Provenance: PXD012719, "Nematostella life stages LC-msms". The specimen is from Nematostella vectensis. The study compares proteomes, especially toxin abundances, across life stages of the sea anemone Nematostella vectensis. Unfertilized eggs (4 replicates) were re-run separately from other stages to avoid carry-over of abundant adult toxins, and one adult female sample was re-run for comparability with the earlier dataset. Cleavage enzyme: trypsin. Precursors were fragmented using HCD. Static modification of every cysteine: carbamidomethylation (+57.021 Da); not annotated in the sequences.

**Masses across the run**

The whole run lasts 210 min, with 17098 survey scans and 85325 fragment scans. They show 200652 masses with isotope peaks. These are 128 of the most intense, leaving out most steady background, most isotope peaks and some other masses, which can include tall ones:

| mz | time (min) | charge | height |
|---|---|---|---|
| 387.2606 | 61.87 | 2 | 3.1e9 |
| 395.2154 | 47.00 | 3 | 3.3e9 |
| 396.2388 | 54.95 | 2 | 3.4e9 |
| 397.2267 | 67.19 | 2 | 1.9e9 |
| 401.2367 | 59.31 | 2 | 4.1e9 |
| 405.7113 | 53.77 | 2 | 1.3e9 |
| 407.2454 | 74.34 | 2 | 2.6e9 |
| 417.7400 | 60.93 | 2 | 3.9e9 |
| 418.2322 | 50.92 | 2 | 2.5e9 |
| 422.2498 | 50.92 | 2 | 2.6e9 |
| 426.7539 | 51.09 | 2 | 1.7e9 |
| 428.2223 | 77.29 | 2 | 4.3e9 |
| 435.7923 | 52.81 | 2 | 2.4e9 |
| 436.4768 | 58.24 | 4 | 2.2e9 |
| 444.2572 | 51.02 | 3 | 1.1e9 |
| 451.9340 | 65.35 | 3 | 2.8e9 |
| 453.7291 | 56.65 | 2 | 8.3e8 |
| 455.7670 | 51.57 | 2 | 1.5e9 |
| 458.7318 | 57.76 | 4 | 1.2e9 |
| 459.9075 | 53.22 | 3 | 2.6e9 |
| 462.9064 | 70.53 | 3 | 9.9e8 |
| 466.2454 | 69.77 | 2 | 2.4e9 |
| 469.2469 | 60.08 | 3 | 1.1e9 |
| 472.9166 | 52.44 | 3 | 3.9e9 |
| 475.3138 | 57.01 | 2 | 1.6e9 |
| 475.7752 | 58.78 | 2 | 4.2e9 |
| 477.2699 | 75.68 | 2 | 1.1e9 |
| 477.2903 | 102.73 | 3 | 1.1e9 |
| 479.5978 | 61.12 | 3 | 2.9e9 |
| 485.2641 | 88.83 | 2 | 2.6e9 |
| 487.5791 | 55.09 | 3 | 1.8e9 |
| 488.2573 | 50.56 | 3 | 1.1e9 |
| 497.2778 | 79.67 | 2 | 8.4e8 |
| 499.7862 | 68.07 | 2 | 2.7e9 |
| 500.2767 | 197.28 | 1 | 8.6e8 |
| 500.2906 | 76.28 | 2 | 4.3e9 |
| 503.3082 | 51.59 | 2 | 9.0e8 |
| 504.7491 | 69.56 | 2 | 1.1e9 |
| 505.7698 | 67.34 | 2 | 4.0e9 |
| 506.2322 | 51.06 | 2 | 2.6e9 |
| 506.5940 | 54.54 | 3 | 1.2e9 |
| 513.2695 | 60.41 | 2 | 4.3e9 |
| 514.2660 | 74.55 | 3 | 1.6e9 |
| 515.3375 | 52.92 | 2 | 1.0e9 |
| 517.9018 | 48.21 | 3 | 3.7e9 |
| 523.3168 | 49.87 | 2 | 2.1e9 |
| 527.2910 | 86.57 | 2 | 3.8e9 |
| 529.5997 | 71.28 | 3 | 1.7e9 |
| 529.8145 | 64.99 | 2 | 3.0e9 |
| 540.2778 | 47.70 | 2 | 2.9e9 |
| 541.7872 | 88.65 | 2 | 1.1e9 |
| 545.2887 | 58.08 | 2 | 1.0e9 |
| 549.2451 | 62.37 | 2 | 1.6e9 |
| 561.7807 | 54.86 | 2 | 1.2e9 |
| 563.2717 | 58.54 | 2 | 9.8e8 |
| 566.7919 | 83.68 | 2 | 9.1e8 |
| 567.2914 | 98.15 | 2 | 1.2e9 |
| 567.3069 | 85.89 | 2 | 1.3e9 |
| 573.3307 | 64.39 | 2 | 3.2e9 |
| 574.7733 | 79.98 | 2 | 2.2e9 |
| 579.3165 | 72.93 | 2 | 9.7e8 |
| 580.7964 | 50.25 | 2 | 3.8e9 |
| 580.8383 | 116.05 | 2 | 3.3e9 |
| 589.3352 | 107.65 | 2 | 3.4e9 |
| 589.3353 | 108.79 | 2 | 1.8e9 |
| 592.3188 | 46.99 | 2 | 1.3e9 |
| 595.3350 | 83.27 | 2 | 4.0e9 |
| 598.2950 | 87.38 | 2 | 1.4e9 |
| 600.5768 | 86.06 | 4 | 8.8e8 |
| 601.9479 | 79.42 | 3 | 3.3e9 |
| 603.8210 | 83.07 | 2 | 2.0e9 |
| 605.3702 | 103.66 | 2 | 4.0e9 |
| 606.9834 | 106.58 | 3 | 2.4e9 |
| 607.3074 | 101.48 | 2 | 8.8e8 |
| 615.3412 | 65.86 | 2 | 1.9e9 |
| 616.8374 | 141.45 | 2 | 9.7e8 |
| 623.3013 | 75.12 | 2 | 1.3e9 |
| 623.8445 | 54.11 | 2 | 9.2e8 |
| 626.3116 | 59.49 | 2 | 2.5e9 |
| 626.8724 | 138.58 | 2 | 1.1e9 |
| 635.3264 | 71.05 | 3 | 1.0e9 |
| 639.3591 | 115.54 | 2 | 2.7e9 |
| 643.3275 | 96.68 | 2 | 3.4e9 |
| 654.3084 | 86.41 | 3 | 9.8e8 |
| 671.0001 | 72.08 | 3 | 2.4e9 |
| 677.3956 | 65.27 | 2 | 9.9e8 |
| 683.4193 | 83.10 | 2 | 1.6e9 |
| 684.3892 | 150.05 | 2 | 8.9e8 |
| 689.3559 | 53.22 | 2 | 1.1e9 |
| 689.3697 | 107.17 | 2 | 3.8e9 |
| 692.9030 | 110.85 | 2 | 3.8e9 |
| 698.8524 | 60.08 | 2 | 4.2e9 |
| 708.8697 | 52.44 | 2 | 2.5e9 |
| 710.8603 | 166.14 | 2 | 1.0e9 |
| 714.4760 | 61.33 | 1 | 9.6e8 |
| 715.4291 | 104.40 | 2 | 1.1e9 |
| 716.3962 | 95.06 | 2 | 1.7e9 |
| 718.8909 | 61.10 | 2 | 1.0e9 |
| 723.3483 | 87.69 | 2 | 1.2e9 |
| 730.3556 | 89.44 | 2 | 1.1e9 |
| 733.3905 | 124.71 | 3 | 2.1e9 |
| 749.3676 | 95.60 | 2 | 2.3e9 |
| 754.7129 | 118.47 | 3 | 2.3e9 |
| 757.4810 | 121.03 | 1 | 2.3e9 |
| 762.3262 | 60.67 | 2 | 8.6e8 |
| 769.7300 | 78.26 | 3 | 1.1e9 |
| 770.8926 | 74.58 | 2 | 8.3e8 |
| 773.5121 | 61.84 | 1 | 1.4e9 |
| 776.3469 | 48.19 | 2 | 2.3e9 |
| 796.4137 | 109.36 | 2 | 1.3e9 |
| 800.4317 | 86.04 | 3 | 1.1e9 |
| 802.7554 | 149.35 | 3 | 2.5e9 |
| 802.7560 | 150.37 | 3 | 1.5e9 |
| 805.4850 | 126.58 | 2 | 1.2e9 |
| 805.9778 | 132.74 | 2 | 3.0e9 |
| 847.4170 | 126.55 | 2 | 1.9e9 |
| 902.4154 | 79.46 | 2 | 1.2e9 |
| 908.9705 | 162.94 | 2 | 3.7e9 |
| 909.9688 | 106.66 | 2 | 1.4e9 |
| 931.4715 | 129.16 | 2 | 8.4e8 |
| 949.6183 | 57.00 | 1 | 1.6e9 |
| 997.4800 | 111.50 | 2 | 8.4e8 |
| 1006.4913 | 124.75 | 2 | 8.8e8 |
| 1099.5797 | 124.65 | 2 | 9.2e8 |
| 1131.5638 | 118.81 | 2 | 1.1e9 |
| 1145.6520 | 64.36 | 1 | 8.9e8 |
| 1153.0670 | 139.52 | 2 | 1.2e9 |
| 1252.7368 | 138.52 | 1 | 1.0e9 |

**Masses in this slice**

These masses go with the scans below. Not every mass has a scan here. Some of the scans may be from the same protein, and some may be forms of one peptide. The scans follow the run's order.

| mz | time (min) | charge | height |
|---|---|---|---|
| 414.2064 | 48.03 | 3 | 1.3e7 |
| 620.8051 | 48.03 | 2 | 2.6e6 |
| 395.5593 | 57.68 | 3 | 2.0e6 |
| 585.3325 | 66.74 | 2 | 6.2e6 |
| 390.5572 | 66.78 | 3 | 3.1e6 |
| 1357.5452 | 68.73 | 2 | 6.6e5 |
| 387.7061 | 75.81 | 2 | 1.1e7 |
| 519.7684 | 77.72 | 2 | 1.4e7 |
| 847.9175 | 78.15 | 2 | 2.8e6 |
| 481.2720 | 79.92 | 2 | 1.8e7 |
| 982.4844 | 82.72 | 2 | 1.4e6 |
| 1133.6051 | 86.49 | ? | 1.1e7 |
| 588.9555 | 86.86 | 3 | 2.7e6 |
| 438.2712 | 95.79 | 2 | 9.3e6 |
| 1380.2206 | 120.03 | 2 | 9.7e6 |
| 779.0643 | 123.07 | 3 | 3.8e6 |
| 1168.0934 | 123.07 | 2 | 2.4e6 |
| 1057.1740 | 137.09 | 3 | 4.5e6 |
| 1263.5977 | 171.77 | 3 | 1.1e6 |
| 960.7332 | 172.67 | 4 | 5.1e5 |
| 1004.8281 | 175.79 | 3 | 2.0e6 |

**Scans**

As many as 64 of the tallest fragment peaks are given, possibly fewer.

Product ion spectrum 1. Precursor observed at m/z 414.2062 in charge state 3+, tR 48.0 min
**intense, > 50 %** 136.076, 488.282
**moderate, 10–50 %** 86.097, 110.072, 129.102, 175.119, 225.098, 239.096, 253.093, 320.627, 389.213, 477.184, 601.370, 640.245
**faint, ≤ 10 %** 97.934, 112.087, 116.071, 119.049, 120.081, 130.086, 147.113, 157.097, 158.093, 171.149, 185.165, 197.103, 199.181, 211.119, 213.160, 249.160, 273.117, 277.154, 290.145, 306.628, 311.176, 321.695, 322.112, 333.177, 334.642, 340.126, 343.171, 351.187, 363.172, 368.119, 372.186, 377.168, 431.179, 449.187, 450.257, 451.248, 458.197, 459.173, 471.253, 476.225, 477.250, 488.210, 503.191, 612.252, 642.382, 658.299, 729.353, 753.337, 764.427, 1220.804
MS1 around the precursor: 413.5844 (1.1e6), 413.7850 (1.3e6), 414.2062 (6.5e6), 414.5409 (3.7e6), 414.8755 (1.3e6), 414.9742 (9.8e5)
Ions assigned:
175.119 → y1
290.145 → y2
389.213 → y3
488.282 → y4
601.370 → y5
764.427 → y6
451.248 → y7^2
253.093 → b2
340.126 → b3
477.184 → b4
239.096 → b4^2
640.245 → b5
320.627 → b5^2
753.337 → b6
377.168 → b6^2
158.093 → y1-17
273.117 → y2-17
372.186 → y3-17
471.253 → y4-17
322.112 → b3-18
459.173 → b4-18
225.098 → a2
449.187 → a4
612.252 → a5
185.165 → int IV-28
213.160 → int IV
249.160 → int YI-28
277.154 → int YI
503.191 → int DSHY
86.097 → L/I immonium
110.072 → H immonium
112.087 → R-17 immonium
136.076 → Y immonium
Proposed peptides: {"HDSHYIVVDR": "99%"}

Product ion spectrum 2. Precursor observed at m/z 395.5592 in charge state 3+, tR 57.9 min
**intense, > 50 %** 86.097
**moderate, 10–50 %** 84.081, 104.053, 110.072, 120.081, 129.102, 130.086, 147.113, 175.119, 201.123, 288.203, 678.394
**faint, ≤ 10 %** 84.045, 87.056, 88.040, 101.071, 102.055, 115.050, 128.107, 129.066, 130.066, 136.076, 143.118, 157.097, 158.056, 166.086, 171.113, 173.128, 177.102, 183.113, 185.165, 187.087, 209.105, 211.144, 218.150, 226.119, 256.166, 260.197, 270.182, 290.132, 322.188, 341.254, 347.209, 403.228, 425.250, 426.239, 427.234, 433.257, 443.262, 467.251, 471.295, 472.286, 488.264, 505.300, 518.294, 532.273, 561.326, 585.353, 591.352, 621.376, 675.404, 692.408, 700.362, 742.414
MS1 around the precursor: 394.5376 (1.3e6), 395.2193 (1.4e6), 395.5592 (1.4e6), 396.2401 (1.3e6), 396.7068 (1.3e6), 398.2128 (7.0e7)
Ions assigned:
175.119 → y1
288.203 → y2
403.228 → y3
532.273 → y4
742.414 → y6
443.262 → b4
425.250 → b4-18
426.239 → b4-17
84.045 → E-18 immonium
84.081 → K-17 immonium
86.097 → L/I immonium
87.056 → N immonium
88.040 → D immonium
102.055 → E immonium
Proposed peptides: {"SNKLPLEDIR": "98%"}

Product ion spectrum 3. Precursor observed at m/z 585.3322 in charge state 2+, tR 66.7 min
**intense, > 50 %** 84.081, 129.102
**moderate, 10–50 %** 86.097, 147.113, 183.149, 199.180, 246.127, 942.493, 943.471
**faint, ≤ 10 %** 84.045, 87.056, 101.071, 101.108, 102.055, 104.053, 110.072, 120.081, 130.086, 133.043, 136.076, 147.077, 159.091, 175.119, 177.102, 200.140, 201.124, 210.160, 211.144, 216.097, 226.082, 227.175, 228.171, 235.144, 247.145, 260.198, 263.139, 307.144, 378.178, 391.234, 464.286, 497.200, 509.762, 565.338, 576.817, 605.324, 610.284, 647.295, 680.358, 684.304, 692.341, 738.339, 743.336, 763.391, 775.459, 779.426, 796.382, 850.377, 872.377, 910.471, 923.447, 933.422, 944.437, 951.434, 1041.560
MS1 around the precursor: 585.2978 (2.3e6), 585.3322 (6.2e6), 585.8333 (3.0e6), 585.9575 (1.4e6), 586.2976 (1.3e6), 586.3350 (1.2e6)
Ions assigned:
147.113 → y1
260.198 → y2
464.286 → y4
565.338 → y5
680.358 → y6
779.426 → y7
942.493 → y8
1041.560 → y9
228.171 → b2
391.234 → b3
605.324 → b5
763.391 → b7
910.471 → b8
129.102 → y1-18
130.086 → y1-17
210.160 → b2-18
211.144 → b2-17
101.108 → a1
576.817 → precursor-17^2
84.081 → K-17 immonium
86.097 → L/I immonium
120.081 → F immonium
136.076 → Y immonium
Proposed peptides: {"KVYVDTGFLK": "99%"}

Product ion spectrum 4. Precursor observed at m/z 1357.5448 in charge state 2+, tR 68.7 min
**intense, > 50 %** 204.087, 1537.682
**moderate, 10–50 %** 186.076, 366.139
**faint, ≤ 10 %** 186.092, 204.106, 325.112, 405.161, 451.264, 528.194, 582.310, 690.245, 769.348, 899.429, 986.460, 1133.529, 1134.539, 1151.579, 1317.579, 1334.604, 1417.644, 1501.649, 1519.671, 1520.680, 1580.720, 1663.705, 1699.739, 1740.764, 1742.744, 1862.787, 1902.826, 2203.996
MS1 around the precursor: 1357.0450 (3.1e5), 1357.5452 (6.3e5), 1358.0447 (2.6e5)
Ions assigned:
451.264 → y3
582.310 → y4
899.429 → y7
986.460 → y8
1133.529 → y9
186.076 → HexNAc-H2O oxonium
204.087 → HexNAc oxonium
366.139 → HexHexNAc oxonium
528.194 → Hex2HexNAc oxonium
769.348 → Y1^2
1334.604 → Y0
1537.682 → Y1
1740.764 → Y2
1902.826 → Y3
405.161 → int SSTE
1134.539 → y9 13C
Proposed peptides: {"SN(+1378.48)FSSTEMYLR isolated at M+1": "90%"}

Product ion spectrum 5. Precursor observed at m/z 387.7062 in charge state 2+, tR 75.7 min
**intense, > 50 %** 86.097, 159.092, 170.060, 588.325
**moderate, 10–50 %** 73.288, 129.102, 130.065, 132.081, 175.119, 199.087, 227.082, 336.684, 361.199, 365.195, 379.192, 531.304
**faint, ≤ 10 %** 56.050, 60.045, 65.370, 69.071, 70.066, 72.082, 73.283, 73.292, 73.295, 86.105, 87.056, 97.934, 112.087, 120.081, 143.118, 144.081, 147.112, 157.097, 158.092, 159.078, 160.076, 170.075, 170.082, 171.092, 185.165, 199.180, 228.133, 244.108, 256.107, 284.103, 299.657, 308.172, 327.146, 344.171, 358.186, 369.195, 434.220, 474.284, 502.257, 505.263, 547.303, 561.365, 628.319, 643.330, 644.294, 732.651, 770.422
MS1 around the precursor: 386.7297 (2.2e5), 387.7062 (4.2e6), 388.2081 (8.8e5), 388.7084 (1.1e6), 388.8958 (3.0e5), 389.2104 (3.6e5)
Ions assigned: none made
Proposed peptides: no reliable match

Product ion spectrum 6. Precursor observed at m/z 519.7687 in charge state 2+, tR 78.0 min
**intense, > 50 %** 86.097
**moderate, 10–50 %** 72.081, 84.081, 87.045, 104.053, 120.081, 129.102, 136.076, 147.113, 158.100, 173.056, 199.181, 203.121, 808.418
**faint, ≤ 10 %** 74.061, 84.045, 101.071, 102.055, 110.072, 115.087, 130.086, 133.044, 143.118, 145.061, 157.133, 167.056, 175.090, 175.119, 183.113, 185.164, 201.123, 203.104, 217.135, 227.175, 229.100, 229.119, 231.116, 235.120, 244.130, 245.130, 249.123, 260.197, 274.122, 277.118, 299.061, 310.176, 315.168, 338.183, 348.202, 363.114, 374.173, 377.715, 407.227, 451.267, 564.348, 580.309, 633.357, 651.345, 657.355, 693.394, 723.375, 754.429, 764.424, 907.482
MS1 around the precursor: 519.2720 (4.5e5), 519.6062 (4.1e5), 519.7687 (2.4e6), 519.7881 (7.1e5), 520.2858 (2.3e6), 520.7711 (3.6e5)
Ions assigned:
175.119 → y1
338.183 → y2
451.267 → y3
564.348 → y4
693.394 → y5
808.418 → y6
907.482 → y7
231.116 → b2
203.121 → a2
199.181 → int LL-28
227.175 → int LL
72.081 → V immonium
84.045 → E-18 immonium
86.097 → L/I immonium
102.055 → E immonium
104.053 → M immonium
136.076 → Y immonium
Proposed peptides: {"MVDELLYR": "99%"}

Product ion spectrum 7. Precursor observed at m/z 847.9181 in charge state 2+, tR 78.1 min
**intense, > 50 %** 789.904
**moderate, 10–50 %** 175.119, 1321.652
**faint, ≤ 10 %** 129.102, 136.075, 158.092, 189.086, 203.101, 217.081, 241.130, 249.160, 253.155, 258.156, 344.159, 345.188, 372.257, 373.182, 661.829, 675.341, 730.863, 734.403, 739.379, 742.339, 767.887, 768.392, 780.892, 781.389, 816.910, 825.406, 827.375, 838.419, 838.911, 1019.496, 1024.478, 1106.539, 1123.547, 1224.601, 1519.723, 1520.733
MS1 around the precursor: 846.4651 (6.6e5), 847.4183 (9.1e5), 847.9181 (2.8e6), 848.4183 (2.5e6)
Ions assigned:
175.119 → y1
675.341 → y6
1024.478 → y8
1123.547 → y9
1224.601 → y10
1321.652 → y11
739.379 → y12^2
789.904 → y13^2
217.081 → b2
373.182 → b3
1019.496 → b8
1106.539 → b9
1519.723 → b13
158.092 → y1-17
344.159 → y3-17
730.863 → y12-17^2
780.892 → y13-18^2
781.389 → y13-17^2
189.086 → a2
345.188 → a3
838.911 → precursor-17^2
258.156 → int TR
136.075 → Y immonium
1520.733 → b13 13C
Proposed peptides: {"DTRPTVWYSLNGER isolated at M+1": "99%"}

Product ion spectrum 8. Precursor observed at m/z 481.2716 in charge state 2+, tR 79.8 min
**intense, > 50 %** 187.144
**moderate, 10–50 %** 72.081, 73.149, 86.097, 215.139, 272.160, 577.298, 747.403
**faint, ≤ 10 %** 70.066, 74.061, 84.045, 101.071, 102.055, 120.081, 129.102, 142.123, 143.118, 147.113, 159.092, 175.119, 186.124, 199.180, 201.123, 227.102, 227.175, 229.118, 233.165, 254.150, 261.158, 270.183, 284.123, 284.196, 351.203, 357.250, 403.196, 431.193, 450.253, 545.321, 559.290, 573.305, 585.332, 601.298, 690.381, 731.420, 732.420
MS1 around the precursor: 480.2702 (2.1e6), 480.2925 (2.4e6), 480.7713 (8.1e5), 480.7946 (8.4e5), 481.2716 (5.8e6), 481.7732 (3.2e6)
Ions assigned:
147.113 → y1
351.203 → y3
577.298 → y5
690.381 → y6
747.403 → y7
215.139 → b2
272.160 → b3
129.102 → y1-18
559.290 → y5-18
254.150 → b3-18
74.061 → a1
187.144 → a2
227.102 → int PE
284.123 → int PEG
284.196 → int LGL
431.193 → int PEGF
70.066 → P immonium
84.045 → E-18 immonium
86.097 → L/I immonium
102.055 → E immonium
120.081 → F immonium
Proposed peptides: {"TLGLPEGFK": "99%"}

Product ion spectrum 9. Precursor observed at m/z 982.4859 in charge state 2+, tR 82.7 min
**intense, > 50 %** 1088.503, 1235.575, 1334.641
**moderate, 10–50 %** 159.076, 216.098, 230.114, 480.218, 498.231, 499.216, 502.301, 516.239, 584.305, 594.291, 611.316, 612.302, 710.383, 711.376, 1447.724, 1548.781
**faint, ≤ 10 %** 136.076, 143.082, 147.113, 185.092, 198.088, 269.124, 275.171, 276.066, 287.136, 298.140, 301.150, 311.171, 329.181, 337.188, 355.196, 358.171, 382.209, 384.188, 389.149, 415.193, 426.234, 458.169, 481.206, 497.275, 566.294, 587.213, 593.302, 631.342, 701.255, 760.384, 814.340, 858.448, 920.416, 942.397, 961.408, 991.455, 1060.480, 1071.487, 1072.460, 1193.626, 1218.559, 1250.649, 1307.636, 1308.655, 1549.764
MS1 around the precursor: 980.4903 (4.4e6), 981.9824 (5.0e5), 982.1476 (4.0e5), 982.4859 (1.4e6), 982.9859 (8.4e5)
Ions assigned:
147.113 → y1
275.171 → y2
502.301 → y4
631.342 → y5
760.384 → y6
920.416 → y7
991.455 → y8
1088.503 → y9
1235.575 → y10
1334.641 → y11
1447.724 → y12
1548.781 → y13
159.076 → b2
230.114 → b3
301.150 → b4
415.193 → b5
516.239 → b6
1071.487 → y9-17
498.231 → b6-18
499.216 → b6-17
611.316 → b7-18
612.302 → b7-17
710.383 → b8-18
143.082 → int AA
198.088 → int NT-18
216.098 → int NT
269.124 → int ANT-18
287.136 → int ANT
311.171 → int NTI-18
329.181 → int NTI
358.171 → int AANT
458.169 → int PACE
587.213 → int PACEE
701.255 → int PACEEN
Proposed peptides: {"SAAANTIVFPACEENLQK isolated at M+1": "90%"}

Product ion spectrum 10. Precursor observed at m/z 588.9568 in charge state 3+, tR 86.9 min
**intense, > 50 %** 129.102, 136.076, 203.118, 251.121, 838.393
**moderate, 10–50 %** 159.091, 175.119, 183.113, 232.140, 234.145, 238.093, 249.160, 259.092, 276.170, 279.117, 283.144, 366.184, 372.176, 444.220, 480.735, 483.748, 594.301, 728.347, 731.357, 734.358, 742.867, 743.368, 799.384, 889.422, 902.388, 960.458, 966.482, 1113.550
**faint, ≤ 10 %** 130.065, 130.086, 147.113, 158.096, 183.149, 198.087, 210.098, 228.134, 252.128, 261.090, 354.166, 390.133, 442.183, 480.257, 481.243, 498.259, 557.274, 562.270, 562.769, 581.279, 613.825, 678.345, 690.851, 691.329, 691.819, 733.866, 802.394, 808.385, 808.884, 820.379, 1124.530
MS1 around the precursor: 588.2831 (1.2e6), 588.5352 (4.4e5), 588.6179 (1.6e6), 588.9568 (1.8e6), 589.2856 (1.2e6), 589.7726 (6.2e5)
Ions assigned:
175.119 → y1
232.140 → y2
444.220 → y4
581.279 → y5
728.347 → y6
799.384 → y7
1113.550 → y10
557.274 → y10^2
690.851 → y13^2
238.093 → b2
442.183 → b4
966.482 → b9
483.748 → b9^2
210.098 → a2
Proposed peptides: {"(+43.01)-GHFGPINSLAFHPDGR": "75%"}

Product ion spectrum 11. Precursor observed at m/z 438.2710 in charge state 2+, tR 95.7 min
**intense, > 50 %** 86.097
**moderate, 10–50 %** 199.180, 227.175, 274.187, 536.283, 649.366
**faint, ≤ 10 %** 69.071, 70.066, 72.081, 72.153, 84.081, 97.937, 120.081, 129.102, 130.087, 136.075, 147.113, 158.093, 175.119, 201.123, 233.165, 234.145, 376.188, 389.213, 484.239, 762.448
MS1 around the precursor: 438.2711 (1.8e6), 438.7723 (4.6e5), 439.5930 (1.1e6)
Ions assigned:
175.119 → y1
274.187 → y2
389.213 → y3
536.283 → y4
649.366 → y5
762.448 → y6
227.175 → b2
158.093 → y1-17
199.180 → a2
376.188 → int IFD
72.081 → V immonium
86.097 → L/I immonium
120.081 → F immonium
Proposed peptides: {"ILIFDVR": "99%"}

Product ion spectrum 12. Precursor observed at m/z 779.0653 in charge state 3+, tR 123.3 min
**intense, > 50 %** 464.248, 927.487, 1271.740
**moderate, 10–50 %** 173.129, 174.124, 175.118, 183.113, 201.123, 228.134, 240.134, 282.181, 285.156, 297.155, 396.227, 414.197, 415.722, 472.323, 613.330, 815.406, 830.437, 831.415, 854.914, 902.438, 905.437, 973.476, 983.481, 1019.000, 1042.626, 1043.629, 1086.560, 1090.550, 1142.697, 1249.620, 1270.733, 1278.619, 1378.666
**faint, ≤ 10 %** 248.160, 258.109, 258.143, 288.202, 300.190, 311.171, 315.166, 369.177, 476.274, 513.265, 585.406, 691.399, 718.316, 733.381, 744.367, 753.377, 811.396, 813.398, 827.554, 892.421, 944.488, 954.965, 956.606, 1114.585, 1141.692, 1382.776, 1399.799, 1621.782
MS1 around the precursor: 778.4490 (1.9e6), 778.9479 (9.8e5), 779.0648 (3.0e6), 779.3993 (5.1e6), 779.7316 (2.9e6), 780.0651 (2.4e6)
Ions assigned:
175.118 → y1
733.381 → y7
830.437 → y8
415.722 → y8^2
927.487 → y9
464.248 → y9^2
1090.550 → y10
1278.619 → y12
718.316 → b7
944.488 → b9
1114.585 → b11
813.398 → b8-18
Proposed peptides: {"TMQSAQALILGMYPPATIASDR": "90%"}

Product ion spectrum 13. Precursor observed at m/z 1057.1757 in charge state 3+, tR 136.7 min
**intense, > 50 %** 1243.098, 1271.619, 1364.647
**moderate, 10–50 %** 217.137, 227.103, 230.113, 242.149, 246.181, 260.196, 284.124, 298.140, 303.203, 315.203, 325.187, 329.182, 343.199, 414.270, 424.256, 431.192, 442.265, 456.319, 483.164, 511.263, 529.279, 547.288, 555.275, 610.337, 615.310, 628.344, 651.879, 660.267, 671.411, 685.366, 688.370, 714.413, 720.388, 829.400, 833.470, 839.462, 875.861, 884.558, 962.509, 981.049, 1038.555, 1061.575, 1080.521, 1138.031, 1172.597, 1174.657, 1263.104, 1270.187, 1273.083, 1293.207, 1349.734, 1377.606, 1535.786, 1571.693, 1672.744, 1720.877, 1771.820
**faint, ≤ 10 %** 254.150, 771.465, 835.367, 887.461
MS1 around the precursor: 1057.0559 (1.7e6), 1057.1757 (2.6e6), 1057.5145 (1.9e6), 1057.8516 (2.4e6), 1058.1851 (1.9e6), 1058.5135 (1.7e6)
Ions assigned:
246.181 → y2
547.288 → y4
835.367 → y6
1377.606 → y11
1571.693 → y13
1672.744 → y14
1771.820 → y15
1080.521 → y18^2
1138.031 → y19^2
1243.098 → y21^2
1271.619 → y22^2
1364.647 → y23^2
329.182 → b4
442.265 → b5
628.344 → b6
685.366 → b7
343.199 → y3-18
529.279 → y4-18
1263.104 → y22-17^2
254.150 → b3-18
424.256 → b5-18
610.337 → b6-18
414.270 → a5
230.113 → int TAG
242.149 → int AGL
Proposed peptides: {"VTAGLWGPLDQFLVTGHENGELCQWDVK": "90%"}

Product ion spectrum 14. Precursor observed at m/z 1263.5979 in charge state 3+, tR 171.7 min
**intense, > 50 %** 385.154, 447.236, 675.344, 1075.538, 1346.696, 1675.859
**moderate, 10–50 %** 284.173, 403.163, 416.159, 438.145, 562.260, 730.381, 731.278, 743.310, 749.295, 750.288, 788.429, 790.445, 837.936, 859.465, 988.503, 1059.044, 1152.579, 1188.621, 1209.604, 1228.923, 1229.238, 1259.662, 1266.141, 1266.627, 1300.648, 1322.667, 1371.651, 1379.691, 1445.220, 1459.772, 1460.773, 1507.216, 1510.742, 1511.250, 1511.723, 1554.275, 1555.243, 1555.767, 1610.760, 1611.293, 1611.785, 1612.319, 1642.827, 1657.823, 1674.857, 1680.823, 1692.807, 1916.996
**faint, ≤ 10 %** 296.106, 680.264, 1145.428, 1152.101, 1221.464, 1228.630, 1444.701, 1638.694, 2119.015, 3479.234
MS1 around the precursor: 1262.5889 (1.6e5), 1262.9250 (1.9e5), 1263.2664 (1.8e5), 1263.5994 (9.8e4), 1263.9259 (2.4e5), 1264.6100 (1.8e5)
Ions assigned:
284.173 → y2
447.236 → y3
562.260 → y4
675.344 → y5
788.429 → y6
859.465 → y7
988.503 → y8
1075.538 → y9
1188.621 → y10
1259.662 → y11
1346.696 → y12
1459.772 → y13
730.381 → y13^2
1674.857 → y15
837.936 → y15^2
1916.996 → y17
1059.044 → y19^2
1209.604 → y22^2
1266.141 → y23^2
1322.667 → y24^2
1379.691 → y25^2
1445.220 → y26^2
1510.742 → y27^2
1554.275 → y28^2
1611.293 → y29^2
1692.807 → y30^2
403.163 → b3
680.264 → b5
1657.823 → y15-17
385.154 → b3-18
749.295 → b6-18
750.288 → b6-17
416.159 → int DYH
438.145 → int CYN
1460.773 → y13 13C
1511.250 → y27^2 13C
1611.785 → y29^2 13C
1675.859 → y15 13C
Proposed peptides: {"ELCYNSMMNLLDGEAEQ(+0.98)ISQLSALSEAILDYHK isolated at M+2": "85%"}

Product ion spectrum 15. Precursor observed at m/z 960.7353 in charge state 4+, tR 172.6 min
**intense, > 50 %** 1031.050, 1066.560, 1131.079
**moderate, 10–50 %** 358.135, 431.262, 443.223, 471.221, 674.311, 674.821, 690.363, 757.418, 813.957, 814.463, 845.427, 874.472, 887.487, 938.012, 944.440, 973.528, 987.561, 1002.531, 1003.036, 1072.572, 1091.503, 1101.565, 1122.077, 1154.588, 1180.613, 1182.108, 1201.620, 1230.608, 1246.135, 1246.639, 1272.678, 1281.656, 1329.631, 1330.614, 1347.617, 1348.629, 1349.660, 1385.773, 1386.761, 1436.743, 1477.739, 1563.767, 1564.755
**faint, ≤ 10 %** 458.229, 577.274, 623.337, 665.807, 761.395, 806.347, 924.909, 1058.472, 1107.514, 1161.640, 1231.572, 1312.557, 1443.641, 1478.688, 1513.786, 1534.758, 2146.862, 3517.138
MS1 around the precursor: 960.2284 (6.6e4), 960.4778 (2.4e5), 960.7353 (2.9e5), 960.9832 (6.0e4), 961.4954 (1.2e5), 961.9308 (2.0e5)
Ions assigned:
431.262 → y4
845.427 → y8
973.528 → y9
1201.620 → y11
1272.678 → y12
1385.773 → y13
757.418 → y14^2
813.957 → y15^2
887.487 → y16^2
938.012 → y17^2
1002.531 → y18^2
1031.050 → y19^2
1066.560 → y20^2
1131.079 → y21^2
1180.613 → y22^2
1246.135 → y23^2
1281.656 → y24^2
358.135 → b4
471.221 → b5
944.440 → b10
1091.503 → b11
1347.617 → b14
1122.077 → y21-18^2
1330.614 → b14-17
443.223 → a5
814.463 → y15^2 13C
1003.036 → y18^2 13C
1246.639 → y23^2 13C
1348.629 → b14 13C
Proposed peptides: {"GGQDLGDTSLFGQAMVEAGETFLQLAEVKDALDANVK isolated at M+2": "90%"}

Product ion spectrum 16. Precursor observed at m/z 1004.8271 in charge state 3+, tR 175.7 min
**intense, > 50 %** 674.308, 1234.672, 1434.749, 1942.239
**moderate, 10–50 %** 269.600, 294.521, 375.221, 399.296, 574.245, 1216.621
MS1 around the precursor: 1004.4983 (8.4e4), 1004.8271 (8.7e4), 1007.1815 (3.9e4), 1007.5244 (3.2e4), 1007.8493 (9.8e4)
Ions assigned:
375.221 → y3
1234.672 → y11
1434.749 → y13
Proposed peptides: {"GGQDLGDTSLFGQAMVEAGETFLQLAEVK isolated at M+1": "60%"}

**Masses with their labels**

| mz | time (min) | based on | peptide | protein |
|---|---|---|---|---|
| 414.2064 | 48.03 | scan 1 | HDSHYIVVDR | Acid phosphatase (A7RLP2) |
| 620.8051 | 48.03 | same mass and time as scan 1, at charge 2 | HDSHYIVVDR | Acid phosphatase (A7RLP2) |
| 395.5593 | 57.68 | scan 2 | SNKLPLEDIR | Endophilin-A (A7SYP4) |
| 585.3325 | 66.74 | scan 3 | KVYVDTGFLK | Acid phosphatase (A7RLP2) |
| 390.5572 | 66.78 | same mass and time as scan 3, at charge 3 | KVYVDTGFLK | Acid phosphatase (A7RLP2) |
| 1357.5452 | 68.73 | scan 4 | SN(+1378.48)FSSTEMYLR isolated at M+1 | Acid phosphatase (A7RLP2) |
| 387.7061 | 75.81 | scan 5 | unknown | - |
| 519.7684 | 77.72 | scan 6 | MVDELLYR | Acid phosphatase (A7RLP2) |
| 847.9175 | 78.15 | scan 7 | DTRPTVWYSLNGER isolated at M+1 | v1g239264 |
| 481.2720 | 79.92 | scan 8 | TLGLPEGFK | Acid phosphatase (A7RLP2) |
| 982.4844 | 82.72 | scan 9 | SAAANTIVFPACEENLQK isolated at M+1 | - |
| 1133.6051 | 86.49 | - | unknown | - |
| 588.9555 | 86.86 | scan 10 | (+43.01)-GHFGPINSLAFHPDGR (uncertain) | v1g239264, if the peptide is right |
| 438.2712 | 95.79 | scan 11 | ILIFDVR | v1g239264 |
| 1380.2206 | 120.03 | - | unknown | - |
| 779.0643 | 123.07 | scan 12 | TMQSAQALILGMYPPATIASDR | Acid phosphatase (A7RLP2) |
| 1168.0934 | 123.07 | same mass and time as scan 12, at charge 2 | TMQSAQALILGMYPPATIASDR | Acid phosphatase (A7RLP2) |
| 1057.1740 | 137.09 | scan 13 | VTAGLWGPLDQFLVTGHENGELCQWDVK | v1g239264 |
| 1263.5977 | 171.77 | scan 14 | ELCYNSMMNLLDGEAEQ(+0.98)ISQLSALSEAILDYHK isolated at M+2 | Endophilin-A (A7SYP4) |
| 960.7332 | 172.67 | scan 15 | GGQDLGDTSLFGQAMVEAGETFLQLAEVKDALDANVK isolated at M+2 | Endophilin-A (A7SYP4) |
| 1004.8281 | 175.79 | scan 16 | GGQDLGDTSLFGQAMVEAGETFLQLAEVK isolated at M+1 (uncertain) | Endophilin-A (A7SYP4), if the peptide is right |

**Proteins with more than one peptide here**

- Scans 1, 3, 4, 6, 8 and 12: 6 peptides of Acid phosphatase (NEMVEDRAFT_v1g239170, A7RLP2). These scans cover residues 35-43, 87-96, 135-155, 162-183 and 300-307 of its 460 residues.
- Scans 2, 14 and 15: 3 peptides of Endophilin-A (NEMVEDRAFT_v1g194841, A7SYP4). These scans cover residues 100-136, 175-184 and 195-227 of its 348 residues. Scan 16 may belong here too.
- Scans 7, 11 and 13: 3 peptides of Eukaryotic translation initiation factor 3 subunit I (v1g239264, A7RM20). These scans cover residues 31-44, 122-128 and 145-172 of its 321 residues. Scan 10 may belong here too.